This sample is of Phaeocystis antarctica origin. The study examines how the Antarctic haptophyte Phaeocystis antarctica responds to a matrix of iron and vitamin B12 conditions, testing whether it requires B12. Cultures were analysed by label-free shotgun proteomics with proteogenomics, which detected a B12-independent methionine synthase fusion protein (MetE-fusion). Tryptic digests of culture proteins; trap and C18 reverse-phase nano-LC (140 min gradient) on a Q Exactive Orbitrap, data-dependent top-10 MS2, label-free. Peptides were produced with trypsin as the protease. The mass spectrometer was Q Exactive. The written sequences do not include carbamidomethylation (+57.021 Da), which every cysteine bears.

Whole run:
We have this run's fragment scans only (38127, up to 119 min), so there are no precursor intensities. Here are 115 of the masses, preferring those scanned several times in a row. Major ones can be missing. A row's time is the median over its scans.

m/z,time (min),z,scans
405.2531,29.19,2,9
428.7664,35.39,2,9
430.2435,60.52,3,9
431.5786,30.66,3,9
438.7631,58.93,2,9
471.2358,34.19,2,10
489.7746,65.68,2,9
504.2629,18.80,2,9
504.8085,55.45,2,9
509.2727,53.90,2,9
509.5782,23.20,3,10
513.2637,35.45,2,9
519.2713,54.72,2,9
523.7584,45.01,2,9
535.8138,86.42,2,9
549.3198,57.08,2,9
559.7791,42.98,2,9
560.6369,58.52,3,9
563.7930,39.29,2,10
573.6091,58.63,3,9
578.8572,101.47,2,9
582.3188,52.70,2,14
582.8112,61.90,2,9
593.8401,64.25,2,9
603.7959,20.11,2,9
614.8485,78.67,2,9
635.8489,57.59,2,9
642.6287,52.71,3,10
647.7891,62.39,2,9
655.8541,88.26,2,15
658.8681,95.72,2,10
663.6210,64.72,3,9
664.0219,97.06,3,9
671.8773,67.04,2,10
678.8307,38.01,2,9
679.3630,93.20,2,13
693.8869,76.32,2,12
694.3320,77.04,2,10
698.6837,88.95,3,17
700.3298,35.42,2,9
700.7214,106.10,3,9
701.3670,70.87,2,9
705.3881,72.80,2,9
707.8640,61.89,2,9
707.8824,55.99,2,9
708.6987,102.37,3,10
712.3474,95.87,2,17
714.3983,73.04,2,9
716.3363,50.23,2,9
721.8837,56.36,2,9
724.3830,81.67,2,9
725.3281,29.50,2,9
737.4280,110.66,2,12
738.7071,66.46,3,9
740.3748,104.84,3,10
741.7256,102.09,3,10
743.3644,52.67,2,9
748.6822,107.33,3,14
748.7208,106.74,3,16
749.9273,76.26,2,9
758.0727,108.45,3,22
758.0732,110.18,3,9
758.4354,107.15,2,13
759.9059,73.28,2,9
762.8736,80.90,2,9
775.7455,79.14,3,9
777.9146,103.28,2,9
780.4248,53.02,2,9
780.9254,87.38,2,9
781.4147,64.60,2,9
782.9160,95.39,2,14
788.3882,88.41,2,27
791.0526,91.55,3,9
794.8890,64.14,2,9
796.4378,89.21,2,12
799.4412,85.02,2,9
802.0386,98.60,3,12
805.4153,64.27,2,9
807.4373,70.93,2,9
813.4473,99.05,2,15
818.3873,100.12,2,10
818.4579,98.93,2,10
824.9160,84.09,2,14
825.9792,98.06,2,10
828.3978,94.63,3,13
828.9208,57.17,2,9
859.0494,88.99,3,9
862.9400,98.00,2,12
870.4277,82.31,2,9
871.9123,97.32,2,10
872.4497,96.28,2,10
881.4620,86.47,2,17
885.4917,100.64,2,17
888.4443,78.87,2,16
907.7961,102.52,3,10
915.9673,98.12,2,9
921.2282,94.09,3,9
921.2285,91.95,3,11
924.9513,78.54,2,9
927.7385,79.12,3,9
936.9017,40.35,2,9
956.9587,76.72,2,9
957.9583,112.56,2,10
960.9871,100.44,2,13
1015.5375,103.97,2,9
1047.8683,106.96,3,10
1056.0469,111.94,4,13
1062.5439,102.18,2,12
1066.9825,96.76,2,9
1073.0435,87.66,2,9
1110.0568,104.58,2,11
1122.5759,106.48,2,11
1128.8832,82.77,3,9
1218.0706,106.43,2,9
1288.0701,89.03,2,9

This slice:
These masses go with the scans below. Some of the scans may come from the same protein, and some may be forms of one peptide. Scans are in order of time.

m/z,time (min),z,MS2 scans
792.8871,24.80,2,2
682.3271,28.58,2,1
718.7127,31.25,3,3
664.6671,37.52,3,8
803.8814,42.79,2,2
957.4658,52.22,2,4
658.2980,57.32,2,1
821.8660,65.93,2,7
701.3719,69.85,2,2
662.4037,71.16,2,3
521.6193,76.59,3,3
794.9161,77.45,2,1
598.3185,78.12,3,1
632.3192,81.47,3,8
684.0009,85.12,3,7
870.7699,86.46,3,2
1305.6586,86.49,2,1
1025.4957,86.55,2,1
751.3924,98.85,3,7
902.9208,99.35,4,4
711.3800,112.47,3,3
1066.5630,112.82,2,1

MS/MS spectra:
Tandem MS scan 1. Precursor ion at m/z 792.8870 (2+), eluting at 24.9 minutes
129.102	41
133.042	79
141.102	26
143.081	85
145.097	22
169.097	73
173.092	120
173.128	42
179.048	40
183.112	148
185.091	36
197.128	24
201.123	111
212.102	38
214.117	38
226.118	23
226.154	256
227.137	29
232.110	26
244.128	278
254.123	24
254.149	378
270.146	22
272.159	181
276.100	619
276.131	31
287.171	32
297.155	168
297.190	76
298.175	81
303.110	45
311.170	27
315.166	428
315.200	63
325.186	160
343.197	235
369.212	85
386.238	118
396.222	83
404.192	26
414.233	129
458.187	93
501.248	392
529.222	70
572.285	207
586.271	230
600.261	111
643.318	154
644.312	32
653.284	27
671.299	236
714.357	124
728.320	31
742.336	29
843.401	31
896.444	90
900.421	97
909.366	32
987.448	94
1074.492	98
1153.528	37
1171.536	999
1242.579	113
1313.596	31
Assignments:
179.048 → y_1 +C
276.100 → y_2 +P
404.192 → y_3 +K
501.248 → y_4 +P
572.285 → y_5 +A
643.318 → y_6 +A
714.357 → y_7 +A
843.401 → y_8 +E
900.421 → y_9 +G
987.448 → y_10 +S
1074.492 → y_11 +S
1171.536 → y_12 +P
586.271 → y_12 2+
1242.579 → y_13 +A
201.123 → b_2 +VT
272.159 → b_3 +A
343.197 → b_4 +A
414.233 → b_5 +A
1153.528 → y_12-H2O
183.112 → b_2-H2O
254.149 → b_3-H2O
325.186 → b_4-H2O
396.222 → b_5-H2O
173.128 → a_2
315.200 → a_4
386.238 → a_5
141.102 → int(AP-CO)
143.081 → int(AA)
145.097 → int(TA-CO)
169.097 → int(AP)
173.092 → int(TA)
185.091 → int(PS)
214.117 → int(AAA)
226.118 → int(TAA-H2O)
226.154 → int(PK)
244.128 → int(TAA)
297.190 → int(APK)
311.170 → int(AAAP)
315.166 → int(TAAA)
458.187 → int(PSSGE)
529.222 → int(PSSGEA)
133.042 → imm. C(cam)
Candidates:
* VTAAAPSSGEAAAPKPC | 0.99
Protein: Ketosynthase family 3 (KS3) domain-containing protein (PANT1444_LOCUS18837, A0A7S0NDG9)

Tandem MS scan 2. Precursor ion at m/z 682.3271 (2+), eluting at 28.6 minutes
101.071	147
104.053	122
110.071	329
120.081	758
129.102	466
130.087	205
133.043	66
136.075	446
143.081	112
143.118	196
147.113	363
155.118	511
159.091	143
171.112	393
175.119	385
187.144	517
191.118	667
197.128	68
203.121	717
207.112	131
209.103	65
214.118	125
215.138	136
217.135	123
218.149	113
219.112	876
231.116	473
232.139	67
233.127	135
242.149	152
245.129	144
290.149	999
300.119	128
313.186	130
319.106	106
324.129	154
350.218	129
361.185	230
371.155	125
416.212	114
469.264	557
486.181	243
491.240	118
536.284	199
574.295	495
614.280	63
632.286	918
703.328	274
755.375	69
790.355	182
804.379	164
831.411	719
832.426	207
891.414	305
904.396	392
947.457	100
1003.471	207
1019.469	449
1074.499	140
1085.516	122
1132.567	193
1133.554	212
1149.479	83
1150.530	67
Assignments:
147.113 → y_1 +K
632.286 → y_6
703.328 → y_7 +A
790.355 → y_8 +S
904.396 → y_9 +N
1003.471 → y_10 +V
1074.499 → y_11 +A
219.112 → b_2 +AF
290.149 → b_3 +A
361.185 → b_4 +A
574.295 → b_6 +VN
129.102 → y_1-H2O
130.087 → y_1-NH3
614.280 → y_6-H2O
191.118 → a_2
242.149 → int(AAV)
300.119 → int(PSD)
371.155 → int(APSD)
486.181 → int(PSDAD)
120.081 → imm. F
Candidates:
* AFAAVNSAPSDADK | 0.99
Protein: Uncharacterized protein (PANT1444_LOCUS13214, A0A7S0EU30)

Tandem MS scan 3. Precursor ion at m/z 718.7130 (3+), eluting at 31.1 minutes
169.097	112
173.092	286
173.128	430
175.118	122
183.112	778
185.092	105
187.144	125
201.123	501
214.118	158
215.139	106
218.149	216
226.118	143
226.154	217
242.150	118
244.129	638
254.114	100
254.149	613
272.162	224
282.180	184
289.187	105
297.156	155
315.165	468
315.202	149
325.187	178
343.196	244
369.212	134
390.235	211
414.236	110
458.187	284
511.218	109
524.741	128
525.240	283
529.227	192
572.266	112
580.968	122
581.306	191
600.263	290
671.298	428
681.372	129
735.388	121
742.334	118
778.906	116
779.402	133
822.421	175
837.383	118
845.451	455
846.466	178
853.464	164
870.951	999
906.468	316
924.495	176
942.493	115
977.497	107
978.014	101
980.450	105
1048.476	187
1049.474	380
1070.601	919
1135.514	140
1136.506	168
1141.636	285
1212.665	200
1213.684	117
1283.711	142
Compared with scan 1, the neutral mass is about 569.36 Da heavier. Shared peaks include scan 1's b_2, b_3, b_4 and b_5. Shifted by that mass: scan 1's y_2 to 845.451 (y_8 here), y_4 to 1070.601 (y_10 here), y_5 to 1141.636 (y_11 here), y_6 to 1212.665 (y_12 here), y_7 to 1283.711 (y_13 here).
Assignments:
218.149 → y_2 +AK
289.187 → y_3 +A
390.235 → y_4 +T
845.451 → y_8
1070.601 → y_10 +PK
1141.636 → y_11 +A
1212.665 → y_12 +A
1283.711 → y_13 +A
735.388 → y_15 2+ +GE
778.906 → y_16 2+ +S
822.421 → y_17 2+ +S
870.951 → y_18 2+ +P
906.468 → y_19 2+ +A
977.497 → y_21 2+ +AA
201.123 → b_2 +VT
272.162 → b_3 +A
343.196 → b_4 +A
414.236 → b_5 +A
183.112 → b_2-H2O
254.149 → b_3-H2O
325.187 → b_4-H2O
173.128 → a_2
315.202 → a_4
169.097 → int(AP)
173.092 → int(TA)
185.092 → int(PS)
214.118 → int(AAA)
226.118 → int(TAA-H2O)
226.154 → int(PK)
244.129 → int(TAA)
315.165 → int(TAAA)
458.187 → int(PSSGE)
529.227 → int(PSSGEA)
681.372 → int(PKPCVV)
779.402 → y_16 2+ iso1
Candidates:
* VTAAAPSSGEAAAPKPCVVTAAK | 0.99
Protein: Ketosynthase family 3 (KS3) domain-containing protein (PANT1444_LOCUS18837, A0A7S0NDG9)

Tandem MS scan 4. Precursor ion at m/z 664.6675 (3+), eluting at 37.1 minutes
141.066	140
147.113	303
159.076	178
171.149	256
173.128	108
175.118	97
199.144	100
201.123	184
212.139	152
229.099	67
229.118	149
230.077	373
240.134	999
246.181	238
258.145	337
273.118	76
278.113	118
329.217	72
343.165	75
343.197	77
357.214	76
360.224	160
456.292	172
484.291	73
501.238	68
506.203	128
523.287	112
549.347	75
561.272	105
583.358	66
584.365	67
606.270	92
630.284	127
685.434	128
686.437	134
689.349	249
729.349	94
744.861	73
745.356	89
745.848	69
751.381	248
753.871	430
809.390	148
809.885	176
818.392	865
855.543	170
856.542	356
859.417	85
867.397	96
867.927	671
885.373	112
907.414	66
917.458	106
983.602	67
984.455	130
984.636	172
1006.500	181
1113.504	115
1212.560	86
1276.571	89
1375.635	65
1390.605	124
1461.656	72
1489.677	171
Assignments:
147.113 → y_1 +K
246.181 → y_2 +V
360.224 → y_3 +N
523.287 → y_4 +Y
751.381 → y_6 +PM
1006.500 → y_9 +PGT
689.349 → y_12 2+ +TNR
753.871 → y_13 2+ +E
818.392 → y_14 2+ +E
867.927 → y_15 2+ +V
917.458 → y_16 2+ +V
159.076 → b_2 +GT
258.145 → b_3 +V
357.214 → b_4 +V
343.197 → y_3-NH3
744.861 → y_13-H2O 2+
745.356 → y_13-NH3 2+
809.390 → y_14-H2O 2+
809.885 → y_14-NH3 2+
859.417 → y_15-NH3 2+
141.066 → b_2-H2O
240.134 → b_3-H2O
329.217 → a_4
171.149 → int(VV-CO)
173.128 → int(TV-CO)
199.144 → int(VV)
201.123 → int(TV)
229.099 → int(PM)
229.118 → int(VE)
278.113 → int(YN)
501.238 → int(ETNR)
506.203 → int(PMYN)
Candidates:
* GTVVEETNRPGTPMYNVK | 0.99
Protein: Tr-type G domain-containing protein (PANT1444_LOCUS1157, A0A7S0E0A0)

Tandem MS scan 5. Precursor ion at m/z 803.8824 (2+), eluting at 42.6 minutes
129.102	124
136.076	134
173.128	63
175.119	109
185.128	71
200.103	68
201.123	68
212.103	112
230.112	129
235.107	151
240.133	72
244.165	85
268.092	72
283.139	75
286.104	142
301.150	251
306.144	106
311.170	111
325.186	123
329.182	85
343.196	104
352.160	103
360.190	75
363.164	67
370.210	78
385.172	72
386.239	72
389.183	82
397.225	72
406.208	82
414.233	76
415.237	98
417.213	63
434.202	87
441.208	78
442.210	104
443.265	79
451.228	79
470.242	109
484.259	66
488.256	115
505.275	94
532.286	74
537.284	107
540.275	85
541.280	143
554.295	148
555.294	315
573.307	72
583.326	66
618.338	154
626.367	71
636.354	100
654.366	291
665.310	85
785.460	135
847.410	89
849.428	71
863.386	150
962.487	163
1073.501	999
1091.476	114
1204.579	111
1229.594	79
Assignments:
175.119 → y_1 +R
618.338 → y_6
847.410 → y_9 +GGD
1073.501 → y_11 +PE
1229.594 → y_13 +GV
235.107 → b_2 +YA
306.144 → b_3 +A
434.202 → b_5 +AG
406.208 → a_5
200.103 → int(AAG)
325.186 → int(AGVP)
136.076 → imm. Y
Candidates:
* YAAAGVPEGGDAVMAAR isolated at M+1 | 0.90
Protein: Prolyl 4-hydroxylase alpha subunit domain-containing protein (PANT1444_LOCUS6064, A0A7S0HG85)

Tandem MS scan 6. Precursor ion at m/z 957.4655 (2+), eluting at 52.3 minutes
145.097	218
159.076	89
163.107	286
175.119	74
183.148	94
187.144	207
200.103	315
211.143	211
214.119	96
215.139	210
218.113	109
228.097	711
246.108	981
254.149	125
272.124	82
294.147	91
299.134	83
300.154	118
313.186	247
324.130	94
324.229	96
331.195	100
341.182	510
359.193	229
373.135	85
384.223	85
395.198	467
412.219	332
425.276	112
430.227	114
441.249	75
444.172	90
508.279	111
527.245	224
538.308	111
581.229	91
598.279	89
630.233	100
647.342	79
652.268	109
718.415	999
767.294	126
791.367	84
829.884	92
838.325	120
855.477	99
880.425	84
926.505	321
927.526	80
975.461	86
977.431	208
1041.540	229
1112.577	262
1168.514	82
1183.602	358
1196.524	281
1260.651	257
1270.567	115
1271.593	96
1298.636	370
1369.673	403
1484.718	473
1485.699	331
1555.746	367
Assignments:
294.147 → y_2 +M[+15.9949]K
395.198 → y_3 +T
508.279 → y_4 +I
718.415 → y_6 +PI
855.477 → y_7 +H
926.505 → y_8 +A
1041.540 → y_9 +D
1112.577 → y_10 +A
1183.602 → y_11 +A
1298.636 → y_12 +D
1369.673 → y_13 +A
1484.718 → y_14 +D
1555.746 → y_15 +A
246.108 → b_3 +SGT
359.193 → b_4 +L
430.227 → b_5 +A
1196.524 → b_13
228.097 → b_3-H2O
341.182 → b_4-H2O
412.219 → b_5-H2O
527.245 → b_6-H2O
598.279 → b_7-H2O
218.113 → a_3
331.195 → a_4
1168.514 → a_13
159.076 → int(GT)
183.148 → int(PI-CO)
187.144 → int(TL-CO)
211.143 → int(PI)
215.139 → int(TL)
300.154 → int(LAD)
324.130 → int(DAH)
324.229 → int(PII)
373.135 → int(ADAD)
425.276 → int(PIIT)
Candidates:
* SGTLADADAADAHPIITM[+15.9949]K | 0.99
Protein: Tr-type G domain-containing protein (PANT1444_LOCUS1157, A0A7S0E0A0)

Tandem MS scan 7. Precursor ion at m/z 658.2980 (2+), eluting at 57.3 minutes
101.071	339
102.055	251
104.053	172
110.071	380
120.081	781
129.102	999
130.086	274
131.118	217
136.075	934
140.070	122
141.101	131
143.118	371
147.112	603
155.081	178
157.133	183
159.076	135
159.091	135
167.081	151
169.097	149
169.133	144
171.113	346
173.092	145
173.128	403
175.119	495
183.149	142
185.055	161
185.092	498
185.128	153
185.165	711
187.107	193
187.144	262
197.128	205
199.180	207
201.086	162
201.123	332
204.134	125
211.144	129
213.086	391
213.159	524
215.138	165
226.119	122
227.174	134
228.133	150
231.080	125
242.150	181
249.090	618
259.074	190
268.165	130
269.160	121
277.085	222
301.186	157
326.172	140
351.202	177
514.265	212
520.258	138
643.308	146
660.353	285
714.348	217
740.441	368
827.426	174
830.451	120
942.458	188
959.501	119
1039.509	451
Assignments:
147.112 → y_1 +K
351.202 → y_3 +GF
514.265 → y_4 +Y
643.308 → y_5 +E
714.348 → y_6 +A
827.426 → y_7 +I
942.458 → y_8 +D
1039.509 → y_9 +P
520.258 → y_9 2+
277.085 → b_2 +M[+15.9949]E
129.102 → y_1-H2O
130.086 → y_1-NH3
213.086 → b_2-CH4SO
259.074 → b_2-H2O
249.090 → a_2
326.172 → int(PDI)
102.055 → imm. E
104.053 → imm. M
120.081 → imm. F
136.075 → imm. Y
Candidates:
* M[+15.9949]EPDIAEYGFK | 0.99
Protein: NAD-dependent epimerase/dehydratase domain-containing protein (PANT1444_LOCUS6336, A0A7S0ECJ3)

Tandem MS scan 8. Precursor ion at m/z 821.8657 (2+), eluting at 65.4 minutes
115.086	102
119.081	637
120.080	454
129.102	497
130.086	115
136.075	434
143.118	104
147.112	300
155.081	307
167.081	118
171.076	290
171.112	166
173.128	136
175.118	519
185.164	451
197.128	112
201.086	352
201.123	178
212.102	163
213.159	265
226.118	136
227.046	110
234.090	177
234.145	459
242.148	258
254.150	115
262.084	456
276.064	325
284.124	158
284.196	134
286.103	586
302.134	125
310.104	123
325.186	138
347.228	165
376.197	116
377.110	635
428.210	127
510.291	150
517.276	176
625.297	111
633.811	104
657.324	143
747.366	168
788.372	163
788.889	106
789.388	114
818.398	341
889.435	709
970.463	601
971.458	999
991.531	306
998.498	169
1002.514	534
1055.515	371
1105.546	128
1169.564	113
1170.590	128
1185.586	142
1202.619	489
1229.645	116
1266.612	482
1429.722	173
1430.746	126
Assignments:
147.112 → y_1 +K
234.145 → y_2 +S
347.228 → y_3 +I
510.291 → y_4 +Y
657.324 → y_5 +M[+15.9949]
788.372 → y_6 +M
998.498 → y_8 +PL
1055.515 → y_9 +G
1169.564 → y_10 +N
1266.612 → y_11 +P
633.811 → y_11 2+
262.084 → b_2 +TC
377.110 → b_3 +D
129.102 → y_1-H2O
130.086 → y_1-NH3
1202.619 → y_11-CH4SO
625.297 → y_11-NH3 2+
234.090 → a_2
136.075 → imm. Y
Candidates:
* TCDPNGPLMM[+15.9949]YISK | 0.95
Protein: Tr-type G domain-containing protein (PANT1444_LOCUS1157, A0A7S0E0A0)

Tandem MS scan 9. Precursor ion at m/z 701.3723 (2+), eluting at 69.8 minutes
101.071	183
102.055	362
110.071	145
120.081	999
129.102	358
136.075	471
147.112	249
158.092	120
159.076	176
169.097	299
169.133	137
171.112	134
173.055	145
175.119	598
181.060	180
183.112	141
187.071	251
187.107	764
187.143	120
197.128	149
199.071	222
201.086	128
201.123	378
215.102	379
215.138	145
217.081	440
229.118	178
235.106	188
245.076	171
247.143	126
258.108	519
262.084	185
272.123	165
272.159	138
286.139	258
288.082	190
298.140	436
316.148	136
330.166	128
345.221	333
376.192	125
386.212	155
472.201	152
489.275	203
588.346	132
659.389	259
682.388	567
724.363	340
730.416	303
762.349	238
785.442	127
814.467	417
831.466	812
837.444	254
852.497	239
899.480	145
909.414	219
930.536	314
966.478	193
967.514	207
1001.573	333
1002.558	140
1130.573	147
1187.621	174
Assignments:
175.119 → y_1 +R
376.192 → y_3 +SN
489.275 → y_4 +L
588.346 → y_5 +V
659.389 → y_6 +A
730.416 → y_7 +A
831.466 → y_8 +T
930.536 → y_9 +V
1001.573 → y_10 +A
1187.621 → y_12 +GE
215.102 → b_2 +DV
272.123 → b_3 +G
472.201 → b_5 +EA
158.092 → y_1-NH3
187.107 → a_2
258.108 → int(GEA)
272.159 → int(AVT)
286.139 → int(VGE)
102.055 → imm. E
Candidates:
* DVGEAVTAAVLSNR | 0.99
Protein: Ketosynthase family 3 (KS3) domain-containing protein (PANT1444_LOCUS18837, A0A7S0NDG9)

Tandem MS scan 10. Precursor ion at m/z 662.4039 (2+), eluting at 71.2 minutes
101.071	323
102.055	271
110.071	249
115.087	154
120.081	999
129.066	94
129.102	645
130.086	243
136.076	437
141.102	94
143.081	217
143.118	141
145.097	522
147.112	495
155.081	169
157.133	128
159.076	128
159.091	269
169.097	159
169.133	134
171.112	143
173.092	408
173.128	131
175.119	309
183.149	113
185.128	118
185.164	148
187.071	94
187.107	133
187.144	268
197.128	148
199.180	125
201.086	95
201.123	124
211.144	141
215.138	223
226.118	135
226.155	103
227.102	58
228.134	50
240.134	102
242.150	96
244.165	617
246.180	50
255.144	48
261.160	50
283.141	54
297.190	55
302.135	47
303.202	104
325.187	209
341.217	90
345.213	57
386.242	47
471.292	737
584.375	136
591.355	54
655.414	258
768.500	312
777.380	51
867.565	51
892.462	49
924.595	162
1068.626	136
Assignments:
147.112 → y_1 +K
246.180 → y_2 +V
303.202 → y_3 +G
471.292 → y_5 +PA
584.375 → y_6 +L
655.414 → y_7 +A
768.500 → y_8 +L
867.565 → y_9 +V
143.081 → b_2 +AA
129.102 → y_1-H2O
130.086 → y_1-NH3
115.087 → a_2
226.118 → int(PAG)
228.134 → int(AGV)
242.150 → int(ALG)
325.187 → int(PAGV)
341.217 → int(GVLA)
Candidates:
* AALGSGVLALPAGVK | 0.99
Protein: Amino acid transporter transmembrane domain-containing protein (PANT1444_LOCUS20538, A0A7S0I4N6)

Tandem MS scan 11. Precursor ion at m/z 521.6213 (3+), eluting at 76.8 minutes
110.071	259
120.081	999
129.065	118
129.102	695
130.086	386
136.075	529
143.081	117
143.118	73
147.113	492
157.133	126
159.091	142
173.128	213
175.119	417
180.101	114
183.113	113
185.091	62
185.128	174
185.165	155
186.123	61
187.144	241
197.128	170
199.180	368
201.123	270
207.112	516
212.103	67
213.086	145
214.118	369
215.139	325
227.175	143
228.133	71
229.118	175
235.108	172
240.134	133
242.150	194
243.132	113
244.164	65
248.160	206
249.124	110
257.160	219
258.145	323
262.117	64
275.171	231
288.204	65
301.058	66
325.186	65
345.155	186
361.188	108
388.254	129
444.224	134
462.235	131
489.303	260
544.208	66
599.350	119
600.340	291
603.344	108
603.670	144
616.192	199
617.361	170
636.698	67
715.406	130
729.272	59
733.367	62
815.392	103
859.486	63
Assignments:
147.113 → y_1 +K
275.171 → y_2 +Q
388.254 → y_3 +I
489.303 → y_4 +T
617.361 → y_5 +Q
859.486 → y_7 +EL
214.118 → b_2 +VN
361.188 → b_3 +F
462.235 → b_4 +T
129.102 → y_1-H2O
130.086 → y_1-NH3
257.160 → y_2-H2O
258.145 → y_2-NH3
599.350 → y_5-H2O
600.340 → y_5-NH3
444.224 → b_4-H2O
815.392 → b_7-H2O
186.123 → a_2
120.081 → imm. F
Candidates:
* VNFTIEELQTIQK | 0.99
Protein: Tr-type G domain-containing protein (PANT1444_LOCUS1157, A0A7S0E0A0)

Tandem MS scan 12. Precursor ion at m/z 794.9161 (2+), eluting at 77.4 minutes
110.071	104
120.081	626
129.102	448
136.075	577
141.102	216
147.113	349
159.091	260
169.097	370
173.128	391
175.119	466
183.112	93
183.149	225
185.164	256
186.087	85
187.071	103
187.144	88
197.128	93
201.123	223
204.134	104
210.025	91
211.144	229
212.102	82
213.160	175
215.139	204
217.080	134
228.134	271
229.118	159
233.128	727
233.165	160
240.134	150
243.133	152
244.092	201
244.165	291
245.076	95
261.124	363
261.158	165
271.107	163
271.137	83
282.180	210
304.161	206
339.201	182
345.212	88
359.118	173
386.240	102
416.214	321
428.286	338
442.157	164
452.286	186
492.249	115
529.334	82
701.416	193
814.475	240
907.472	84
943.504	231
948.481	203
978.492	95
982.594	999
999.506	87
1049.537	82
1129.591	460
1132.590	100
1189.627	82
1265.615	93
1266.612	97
Assignments:
147.113 → y_1 +K
244.165 → y_2 +P
345.212 → y_3 +T
701.416 → y_7
982.594 → y_10 +PAL
244.092 → b_3 +GGE
359.118 → b_4 +D
129.102 → y_1-H2O
442.157 → b_5-H2O
282.180 → int(PAL)
339.201 → int(PALG)
452.286 → int(PALGL)
120.081 → imm. F
Candidates:
* GGEDTFPALGLSVTPK | 0.90
Protein: Prolyl 4-hydroxylase alpha subunit domain-containing protein (PANT1444_LOCUS6064, A0A7S0HG85)
Probable second peptide in the scan: TVPYWEGDITPALK (2+, m/z 795.42): b_2 201.123, y_4 428.286, y_5 529.334, y_9 943.504, y_10 1129.591

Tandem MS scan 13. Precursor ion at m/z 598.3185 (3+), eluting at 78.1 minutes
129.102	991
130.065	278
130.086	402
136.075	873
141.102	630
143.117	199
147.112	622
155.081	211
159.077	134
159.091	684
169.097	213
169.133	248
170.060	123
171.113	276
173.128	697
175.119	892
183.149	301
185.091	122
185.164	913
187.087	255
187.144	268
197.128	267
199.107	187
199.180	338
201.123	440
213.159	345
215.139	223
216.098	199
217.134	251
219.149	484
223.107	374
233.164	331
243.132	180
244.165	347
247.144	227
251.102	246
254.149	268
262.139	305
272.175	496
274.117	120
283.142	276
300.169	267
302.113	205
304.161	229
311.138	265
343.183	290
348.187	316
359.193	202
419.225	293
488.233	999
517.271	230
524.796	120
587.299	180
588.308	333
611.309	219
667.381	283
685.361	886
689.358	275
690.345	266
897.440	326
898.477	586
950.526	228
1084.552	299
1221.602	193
Assignments:
175.119 → y_1 +R
517.271 → y_4 +NLD
588.308 → y_5 +A
685.361 → y_6 +P
343.183 → y_6 2+
898.477 → y_9 +GGV
1084.552 → y_10 +W
1221.602 → y_11 +H
611.309 → y_11 2+
213.159 → b_2 +VI
185.164 → a_2
254.149 → int(GVP)
283.142 → int(PAN)
159.091 → imm. W
Candidates:
* VIM[+15.9949]IVHWGGVPANLDR | 0.90
Protein: NAD-dependent epimerase/dehydratase domain-containing protein (PANT1444_LOCUS6336, A0A7S0ECJ3)

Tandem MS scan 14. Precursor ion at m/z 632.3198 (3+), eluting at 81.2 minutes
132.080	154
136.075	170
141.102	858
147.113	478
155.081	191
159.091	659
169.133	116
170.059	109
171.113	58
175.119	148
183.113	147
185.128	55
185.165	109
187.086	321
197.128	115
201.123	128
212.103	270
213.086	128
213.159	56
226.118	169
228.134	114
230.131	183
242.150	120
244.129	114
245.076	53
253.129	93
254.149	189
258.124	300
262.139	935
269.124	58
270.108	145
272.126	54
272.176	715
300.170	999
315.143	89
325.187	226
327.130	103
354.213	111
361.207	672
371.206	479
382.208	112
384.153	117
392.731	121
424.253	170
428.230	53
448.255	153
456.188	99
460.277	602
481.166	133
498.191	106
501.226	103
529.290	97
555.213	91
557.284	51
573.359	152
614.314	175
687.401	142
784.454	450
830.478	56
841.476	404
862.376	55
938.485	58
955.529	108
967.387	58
Assignments:
147.113 → y_1 +K
262.139 → y_2 +D
361.207 → y_3 +V
460.277 → y_4 +V
573.359 → y_5 +I
687.401 → y_6 +N
784.454 → y_7 +P
392.731 → y_7 2+
841.476 → y_8 +G
300.170 → b_2 +IW
371.206 → b_3 +A
557.284 → b_4 +W
614.314 → b_5 +G
244.129 → y_2-H2O
938.485 → y_9-NH3
272.176 → a_2
529.290 → a_4
155.081 → int(GP)
185.165 → int(IV-CO)
212.103 → int(PN)
213.086 → int(PD)
213.159 → int(IV)
228.134 → int(NI)
258.124 → int(WA)
269.124 → int(NGP)
270.108 → int(GPD)
315.143 → int(AWG)
325.187 → int(PNI)
327.130 → int(PDN)
382.208 → int(GPNI)
384.153 → int(GPDN)
424.253 → int(PNIV)
456.188 → int(WGPD)
498.191 → int(PDNNG)
501.226 → int(WAWG)
159.091 → imm. W
Candidates:
* IWAWGPDNNGPNIVVDK | 0.99
Protein: Tr-type G domain-containing protein (PANT1444_LOCUS1157, A0A7S0E0A0)

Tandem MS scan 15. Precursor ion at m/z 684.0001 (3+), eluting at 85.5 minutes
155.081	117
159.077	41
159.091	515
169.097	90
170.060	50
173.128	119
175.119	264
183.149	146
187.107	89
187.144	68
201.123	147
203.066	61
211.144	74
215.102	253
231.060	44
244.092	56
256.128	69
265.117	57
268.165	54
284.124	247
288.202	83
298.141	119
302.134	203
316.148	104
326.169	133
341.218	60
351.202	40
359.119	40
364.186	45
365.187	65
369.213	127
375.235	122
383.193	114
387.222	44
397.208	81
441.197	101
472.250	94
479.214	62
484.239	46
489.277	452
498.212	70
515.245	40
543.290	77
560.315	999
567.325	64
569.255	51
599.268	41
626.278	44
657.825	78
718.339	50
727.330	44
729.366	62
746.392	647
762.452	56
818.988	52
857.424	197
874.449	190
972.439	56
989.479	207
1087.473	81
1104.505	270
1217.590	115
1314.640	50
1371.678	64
Assignments:
175.119 → y_1 +R
288.202 → y_2 +I
375.235 → y_3 +S
489.277 → y_4 +N
560.315 → y_5 +A
746.392 → y_6 +W
874.449 → y_7 +Q
989.479 → y_8 +D
1104.505 → y_9 +D
1217.590 → y_10 +L
1314.640 → y_11 +P
657.825 → y_11 2+
215.102 → b_2 +VD
302.134 → b_3 +S
472.250 → y_4-NH3
543.290 → y_5-NH3
729.366 → y_6-NH3
365.187 → y_6-NH3 2+
857.424 → y_7-NH3
1087.473 → y_9-NH3
284.124 → b_3-H2O
397.208 → b_4-H2O
718.339 → b_7-H2O
187.107 → a_2
155.081 → int(GP)
159.077 → int(TG)
173.128 → int(SL-CO)
183.149 → int(PL-CO)
201.123 → int(SL)
203.066 → int(DS)
211.144 → int(PL)
231.060 → int(DD)
244.092 → int(DQ)
256.128 → int(TGP)
265.117 → int(YT)
268.165 → int(GPL)
298.141 → int(DSL-H2O)
316.148 → int(DSL)
326.169 → int(PLD)
359.119 → int(DDQ)
364.186 → int(SLY)
369.213 → int(TGPL)
383.193 → int(GPLD)
441.197 → int(PLDD)
479.214 → int(DSLY)
569.255 → int(PLDDQ)
159.091 → imm. W
Candidates:
* VDSLYTGPLDDQWANSIR | 0.99
Protein: Tr-type G domain-containing protein (PANT1444_LOCUS1157, A0A7S0E0A0)

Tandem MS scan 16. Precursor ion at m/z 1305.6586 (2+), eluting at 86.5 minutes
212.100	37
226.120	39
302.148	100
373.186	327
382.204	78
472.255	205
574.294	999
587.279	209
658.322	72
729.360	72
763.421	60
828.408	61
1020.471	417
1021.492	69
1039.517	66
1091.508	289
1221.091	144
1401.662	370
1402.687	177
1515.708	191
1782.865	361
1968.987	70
Assignments:
574.294 → y_6
1020.471 → y_10
1091.508 → y_11 +A
1401.662 → y_14 +PNV
1515.708 → y_15 +N
1782.865 → y_18 +PGL
472.255 → b_5
302.148 → y_3-NH3
1402.687 → b_15-H2O
212.100 → int(NP)
226.120 → int(APG)
373.186 → int(PGFA)
382.204 → int(PGLN)
587.279 → int(PGFAVD)
Candidates:
* AVPGFAVDAPGLNPNVAPSFDPASGSR | 0.90
Protein: Ketosynthase family 3 (KS3) domain-containing protein (PANT1444_LOCUS18837, A0A7S0NDG9)

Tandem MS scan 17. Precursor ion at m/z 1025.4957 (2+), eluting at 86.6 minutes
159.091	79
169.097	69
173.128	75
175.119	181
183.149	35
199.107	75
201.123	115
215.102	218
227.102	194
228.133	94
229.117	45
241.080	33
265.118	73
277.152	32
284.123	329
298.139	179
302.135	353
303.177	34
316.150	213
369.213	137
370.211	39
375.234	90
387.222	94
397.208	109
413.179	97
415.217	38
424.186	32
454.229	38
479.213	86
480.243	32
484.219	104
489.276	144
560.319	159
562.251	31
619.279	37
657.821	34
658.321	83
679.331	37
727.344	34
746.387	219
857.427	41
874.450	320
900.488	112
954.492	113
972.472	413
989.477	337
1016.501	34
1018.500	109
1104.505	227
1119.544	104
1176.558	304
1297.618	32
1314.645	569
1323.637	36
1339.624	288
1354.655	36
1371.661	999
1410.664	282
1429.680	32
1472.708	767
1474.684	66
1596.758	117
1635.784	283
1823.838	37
Same neutral mass as scan 15, at another charge. Shared peaks include scan 15's y_4, y_5, y_6, y_7, y_8, y_9, y_11 and y_11 2+.
Assignments:
175.119 → y_1 +R
375.234 → y_3 +SI
489.276 → y_4 +N
560.319 → y_5 +A
746.387 → y_6 +W
874.450 → y_7 +Q
989.477 → y_8 +D
1104.505 → y_9 +D
1314.645 → y_11 +PL
657.821 → y_11 2+
1371.661 → y_12 +G
1472.708 → y_13 +T
1635.784 → y_14 +Y
215.102 → b_2 +VD
302.135 → b_3 +S
415.217 → b_4 +L
679.331 → b_6 +YT
857.427 → y_7-NH3
1297.618 → y_11-NH3
284.123 → b_3-H2O
397.208 → b_4-H2O
387.222 → a_4
1016.501 → p-H2O 2+
173.128 → int(SL-CO)
201.123 → int(SL)
229.117 → int(LD)
265.118 → int(YT)
277.152 → int(LY)
298.139 → int(DSL-H2O)
316.150 → int(DSL)
369.213 → int(TGPL)
479.213 → int(DSLY)
159.091 → imm. W
Candidates:
* VDSLYTGPLDDQWANSIR | 0.99
Protein: Tr-type G domain-containing protein (PANT1444_LOCUS1157, A0A7S0E0A0)

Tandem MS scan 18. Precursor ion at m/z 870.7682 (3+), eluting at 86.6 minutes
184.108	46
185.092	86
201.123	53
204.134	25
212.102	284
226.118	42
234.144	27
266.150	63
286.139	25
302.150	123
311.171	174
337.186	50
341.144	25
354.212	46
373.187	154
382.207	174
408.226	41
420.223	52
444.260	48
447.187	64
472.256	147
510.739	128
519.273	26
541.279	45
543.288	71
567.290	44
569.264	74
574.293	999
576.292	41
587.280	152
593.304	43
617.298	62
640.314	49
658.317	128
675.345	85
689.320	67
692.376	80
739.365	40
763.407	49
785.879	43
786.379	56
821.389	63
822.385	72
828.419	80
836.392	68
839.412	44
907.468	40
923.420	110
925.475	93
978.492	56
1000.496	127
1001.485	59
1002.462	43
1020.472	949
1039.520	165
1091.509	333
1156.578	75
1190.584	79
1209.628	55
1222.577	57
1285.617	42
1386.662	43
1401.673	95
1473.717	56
Same neutral mass as scan 16, in a different charge state and at about the same time. Recurring here: scan 16's b_5, y_6, y_10, y_11 and y_14.
Assignments:
574.293 → y_6
689.320 → y_7 +D
836.392 → y_8 +F
923.420 → y_9 +S
1020.472 → y_10 +P
510.739 → y_10 2+
1091.509 → y_11 +A
1190.584 → y_12 +V
1401.673 → y_14 +PN
472.256 → b_5
543.288 → b_6 +A
828.419 → b_9 +VDA
925.475 → b_10 +P
1209.628 → b_13 +GLN
1002.462 → y_10-H2O
587.280 → y_12-NH3 2+
907.468 → b_10-H2O
444.260 → a_5
184.108 → int(NP-CO)
185.092 → int(PS)
212.102 → int(NP)
226.118 → int(APG)
286.139 → int(AVD)
302.150 → int(PGF)
311.171 → int(PNV)
341.144 → int(DAPG)
373.187 → int(PGFA)
382.207 → int(PGLN)
447.187 → int(PSFD)
593.304 → int(PGLNPN)
Candidates:
* AVPGFAVDAPGLNPNVAPSFDPASGSR | 0.90
Protein: Ketosynthase family 3 (KS3) domain-containing protein (PANT1444_LOCUS18837, A0A7S0NDG9)

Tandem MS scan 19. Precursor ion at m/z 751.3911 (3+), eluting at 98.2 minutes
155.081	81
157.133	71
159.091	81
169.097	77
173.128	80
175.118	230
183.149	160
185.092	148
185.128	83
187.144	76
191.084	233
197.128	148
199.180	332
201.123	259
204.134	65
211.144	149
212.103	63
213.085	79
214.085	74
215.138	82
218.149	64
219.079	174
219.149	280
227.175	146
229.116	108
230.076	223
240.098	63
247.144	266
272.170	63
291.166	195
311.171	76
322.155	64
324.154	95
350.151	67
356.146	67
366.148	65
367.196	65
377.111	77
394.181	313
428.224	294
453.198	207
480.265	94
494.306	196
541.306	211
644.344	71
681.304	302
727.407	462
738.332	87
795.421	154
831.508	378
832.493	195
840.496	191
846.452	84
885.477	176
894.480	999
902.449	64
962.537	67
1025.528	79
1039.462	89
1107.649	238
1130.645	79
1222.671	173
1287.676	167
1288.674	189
Assignments:
204.134 → y_2 +GK
291.166 → y_3 +S
428.224 → y_4 +H
541.306 → y_5 +I
727.407 → y_7 +SV
840.496 → y_8 +L
1107.649 → y_11 +GPL
1222.671 → y_12 +D
894.480 → y_17 2+
247.144 → b_2 +VF
394.181 → b_3 +M[+15.9949]
885.477 → y_17-H2O 2+
219.149 → a_2
324.154 → int(PPE)
356.146 → int(PEE)
366.148 → int(FM[+15.9949]A)
453.198 → int(PPEE)
681.304 → int(PPEELD)
Candidates:
* VFM[+15.9949]APPEELDGPLLSVIHSGK | 0.99
Protein: NAD-dependent epimerase/dehydratase domain-containing protein (PANT1444_LOCUS6336, A0A7S0ECJ3)

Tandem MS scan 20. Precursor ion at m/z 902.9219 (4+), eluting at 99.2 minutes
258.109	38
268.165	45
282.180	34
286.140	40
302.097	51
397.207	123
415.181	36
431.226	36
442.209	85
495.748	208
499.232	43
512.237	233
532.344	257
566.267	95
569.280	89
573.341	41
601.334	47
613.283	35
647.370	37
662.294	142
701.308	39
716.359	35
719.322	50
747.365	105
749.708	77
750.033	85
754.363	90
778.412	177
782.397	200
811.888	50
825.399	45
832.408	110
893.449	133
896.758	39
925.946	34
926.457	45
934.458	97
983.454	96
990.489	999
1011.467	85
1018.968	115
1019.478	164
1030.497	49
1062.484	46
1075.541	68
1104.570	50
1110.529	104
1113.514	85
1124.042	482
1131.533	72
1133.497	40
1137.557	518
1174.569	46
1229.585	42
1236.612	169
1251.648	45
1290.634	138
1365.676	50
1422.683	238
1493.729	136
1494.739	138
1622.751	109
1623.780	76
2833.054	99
Assignments:
778.412 → y_6
893.449 → y_7 +D
990.489 → y_8 +P
495.748 → y_8 2+
1137.557 → y_9 +F
569.280 → y_9 2+
1236.612 → y_10 +V
1365.676 → y_11 +E
1422.683 → y_12 +G
1493.729 → y_13 +A
747.365 → y_13 2+
1622.751 → y_14 +E
811.888 → y_14 2+
925.946 → y_16 2+ +DI
983.454 → y_17 2+ +D
1018.968 → y_18 2+ +A
1124.042 → y_20 2+ +PL
749.708 → y_20 3+
1174.569 → y_21 2+ +T
442.209 → b_4
499.232 → b_5 +G
662.294 → b_6 +Y
719.322 → b_7 +G
832.408 → b_8 +I
1133.497 → b_11 +DDA
1229.585 → y_22-H2O 2+
701.308 → b_7-H2O
258.109 → int(EAG)
268.165 → int(PLG)
282.180 → int(PLA)
286.140 → int(GID)
302.097 → int(DDA)
397.207 → int(PLAD)
415.181 → int(IDDA)
431.226 → int(PLGY)
512.237 → int(PLADD)
601.334 → int(PLGYGI)
1019.478 → y_18 2+ iso1
1494.739 → y_13 iso1
Candidates:
* ACPLGYGIDDAQTPLADDIEAGEVFPDM[+15.9949]DQK[+42.0470]AK | 0.75
* ACPLGYGIDDAQTPLADDIEAGEVFPDM[+15.9949]DQKAK[+42.0470] | 0.05
These differ only in where the modification sits.
Protein: Tr-type G domain-containing protein (PANT1444_LOCUS1157, A0A7S0E0A0)

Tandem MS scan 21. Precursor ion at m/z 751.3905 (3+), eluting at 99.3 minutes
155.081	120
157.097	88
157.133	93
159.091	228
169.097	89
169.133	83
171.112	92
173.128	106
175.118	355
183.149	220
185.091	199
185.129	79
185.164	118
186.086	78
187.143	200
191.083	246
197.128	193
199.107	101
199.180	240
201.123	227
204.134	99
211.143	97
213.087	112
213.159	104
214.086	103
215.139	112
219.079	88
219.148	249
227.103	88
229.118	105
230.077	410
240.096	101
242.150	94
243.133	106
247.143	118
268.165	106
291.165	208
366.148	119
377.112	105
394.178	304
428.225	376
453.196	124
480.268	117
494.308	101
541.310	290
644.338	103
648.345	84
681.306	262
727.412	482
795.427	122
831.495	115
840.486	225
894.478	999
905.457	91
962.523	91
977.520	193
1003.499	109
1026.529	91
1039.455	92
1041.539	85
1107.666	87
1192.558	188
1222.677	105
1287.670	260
The same precursor as scan 19. Shared peaks include scan 19's y_3, y_4, y_5, y_7, y_8, y_11, y_12 and y_17 2+.
Assignments:
204.134 → y_2 +GK
291.165 → y_3 +S
428.225 → y_4 +H
541.310 → y_5 +I
727.412 → y_7 +SV
840.486 → y_8 +L
1107.666 → y_11 +GPL
1222.677 → y_12 +D
894.478 → y_17 2+
247.143 → b_2 +VF
394.178 → b_3 +M[+15.9949]
219.148 → a_2
268.165 → int(GPL)
366.148 → int(FM[+15.9949]A)
453.196 → int(PPEE)
681.306 → int(PPEELD)
Candidates:
* VFM[+15.9949]APPEELDGPLLSVIHSGK | 0.99
Protein: NAD-dependent epimerase/dehydratase domain-containing protein (PANT1444_LOCUS6336, A0A7S0ECJ3)

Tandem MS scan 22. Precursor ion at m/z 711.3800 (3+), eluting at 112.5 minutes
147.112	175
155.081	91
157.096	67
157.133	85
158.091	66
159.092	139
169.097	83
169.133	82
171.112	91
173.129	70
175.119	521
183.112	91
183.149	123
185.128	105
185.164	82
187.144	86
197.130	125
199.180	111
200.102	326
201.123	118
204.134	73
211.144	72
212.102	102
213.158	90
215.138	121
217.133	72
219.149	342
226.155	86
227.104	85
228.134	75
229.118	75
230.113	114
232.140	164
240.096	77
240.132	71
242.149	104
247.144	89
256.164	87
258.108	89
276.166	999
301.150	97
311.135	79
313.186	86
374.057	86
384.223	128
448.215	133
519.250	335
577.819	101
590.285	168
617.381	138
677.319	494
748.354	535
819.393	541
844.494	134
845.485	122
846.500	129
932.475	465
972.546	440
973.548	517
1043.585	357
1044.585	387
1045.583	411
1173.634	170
Assignments:
175.119 → y_1 +R
276.166 → y_2 +T
448.215 → y_4 +GD
519.250 → y_5 +A
590.285 → y_6 +A
677.319 → y_7 +S
748.354 → y_8 +A
819.393 → y_9 +A
932.475 → y_10 +I
1173.634 → y_13 +AGI
158.091 → y_1-NH3
157.133 → int(IA-CO)
171.112 → int(VA)
173.129 → int(SL-CO)
183.112 → int(SL-H2O)
185.128 → int(IA)
185.164 → int(LV-CO)
187.144 → int(TL-CO)
197.130 → int(TL-H2O)
200.102 → int(AAG)
201.123 → int(SL)
212.102 → int(AAS-H2O)
213.158 → int(LV)
215.138 → int(TL)
230.113 → int(AAS)
242.149 → int(VAA)
256.164 → int(IAA)
301.150 → int(AASA)
313.186 → int(VAAA)
Candidates:
* STLTDSLVAAAGIIAASAAGDTR | 0.98
Protein: Tr-type G domain-containing protein (PANT1444_LOCUS1157, A0A7S0E0A0)

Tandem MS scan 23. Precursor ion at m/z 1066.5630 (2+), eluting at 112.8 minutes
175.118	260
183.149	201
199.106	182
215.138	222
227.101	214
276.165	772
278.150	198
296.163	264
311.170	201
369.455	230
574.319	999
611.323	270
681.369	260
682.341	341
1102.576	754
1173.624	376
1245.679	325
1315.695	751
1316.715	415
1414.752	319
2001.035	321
The same neutral mass as scan 22, in a different charge state and at about the same time. Recurring here: scan 22's y_1, y_2 and y_13.
Assignments:
175.118 → y_1 +R
276.165 → y_2 +T
1102.576 → y_12
1173.624 → y_13 +A
1315.695 → y_15 +AA
1414.752 → y_16 +V
215.138 → int(TL)
Candidates:
* STLTDSLVAAAGIIAASAAGDTR | 0.90
Protein: Tr-type G domain-containing protein (PANT1444_LOCUS1157, A0A7S0E0A0)

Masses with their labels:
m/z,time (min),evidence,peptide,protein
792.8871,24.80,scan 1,VTAAAPSSGEAAAPKPC,Ketosynthase family 3 (KS3) domain-containing protein (A0A7S0NDG9)
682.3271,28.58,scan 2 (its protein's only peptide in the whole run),AFAAVNSAPSDADK,Uncharacterized protein (A0A7S0EU30) (rests on one peptide)
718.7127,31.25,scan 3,VTAAAPSSGEAAAPKPCVVTAAK,Ketosynthase family 3 (KS3) domain-containing protein (A0A7S0NDG9)
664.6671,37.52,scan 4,GTVVEETNRPGTPMYNVK,Tr-type G domain-containing protein (A0A7S0E0A0)
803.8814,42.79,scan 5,YAAAGVPEGGDAVMAAR isolated at M+1,Prolyl 4-hydroxylase alpha subunit domain-containing protein (A0A7S0HG85)
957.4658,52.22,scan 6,SGTLADADAADAHPIITM[+15.9949]K,Tr-type G domain-containing protein (A0A7S0E0A0)
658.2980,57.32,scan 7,M[+15.9949]EPDIAEYGFK,NAD-dependent epimerase/dehydratase domain-containing protein (A0A7S0ECJ3)
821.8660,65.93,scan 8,TCDPNGPLMM[+15.9949]YISK,Tr-type G domain-containing protein (A0A7S0E0A0)
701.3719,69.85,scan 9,DVGEAVTAAVLSNR,Ketosynthase family 3 (KS3) domain-containing protein (A0A7S0NDG9)
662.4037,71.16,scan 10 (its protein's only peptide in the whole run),AALGSGVLALPAGVK,Amino acid transporter transmembrane domain-containing protein (A0A7S0I4N6) (rests on one peptide)
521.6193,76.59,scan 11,VNFTIEELQTIQK,Tr-type G domain-containing protein (A0A7S0E0A0)
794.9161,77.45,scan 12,GGEDTFPALGLSVTPK,Prolyl 4-hydroxylase alpha subunit domain-containing protein (A0A7S0HG85)
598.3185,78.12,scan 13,VIM[+15.9949]IVHWGGVPANLDR,NAD-dependent epimerase/dehydratase domain-containing protein (A0A7S0ECJ3)
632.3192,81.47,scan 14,IWAWGPDNNGPNIVVDK,Tr-type G domain-containing protein (A0A7S0E0A0)
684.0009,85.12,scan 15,VDSLYTGPLDDQWANSIR,Tr-type G domain-containing protein (A0A7S0E0A0)
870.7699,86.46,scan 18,AVPGFAVDAPGLNPNVAPSFDPASGSR,Ketosynthase family 3 (KS3) domain-containing protein (A0A7S0NDG9)
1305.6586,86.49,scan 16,AVPGFAVDAPGLNPNVAPSFDPASGSR,Ketosynthase family 3 (KS3) domain-containing protein (A0A7S0NDG9)
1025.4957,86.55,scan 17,VDSLYTGPLDDQWANSIR,Tr-type G domain-containing protein (A0A7S0E0A0)
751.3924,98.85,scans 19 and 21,VFM[+15.9949]APPEELDGPLLSVIHSGK,NAD-dependent epimerase/dehydratase domain-containing protein (A0A7S0ECJ3)
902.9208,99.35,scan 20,ACPLGYGIDDAQTPLADDIEAGEVFPDM[+15.9949]DQK[+42.0470]AK (site uncertain),Tr-type G domain-containing protein (A0A7S0E0A0)
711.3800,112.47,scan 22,STLTDSLVAAAGIIAASAAGDTR,Tr-type G domain-containing protein (A0A7S0E0A0)
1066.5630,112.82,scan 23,STLTDSLVAAAGIIAASAAGDTR,Tr-type G domain-containing protein (A0A7S0E0A0)

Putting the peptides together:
- Scans 1, 3, 9, 16 and 18: 4 peptides of Ketosynthase family 3 (KS3) domain-containing protein (PANT1444_LOCUS18837, A0A7S0NDG9). These scans cover residues 165-178, 388-410 and 436-462 of its 553 residues.
- Scans 4, 6, 8, 11, 14, 15, 17, 20, 22 and 23: 8 peptides of Tr-type G domain-containing protein (PANT1444_LOCUS1157, A0A7S0E0A0). These scans cover residues 2-14, 33-55, 351-382, 464-482, 591-623, 641-657 and 760-777 of its 849 residues.
- Scans 5 and 12: 2 peptides of Prolyl 4-hydroxylase alpha subunit domain-containing protein (PANT1444_LOCUS6064, A0A7S0HG85). These scans cover residues 471-486 and 563-579 of its 586 residues.
- Scans 7, 13, 19 and 21: 3 peptides of NAD-dependent epimerase/dehydratase domain-containing protein (PANT1444_LOCUS6336, A0A7S0ECJ3). These scans cover residues 13-33, 139-154 and 246-256 of its 779 residues.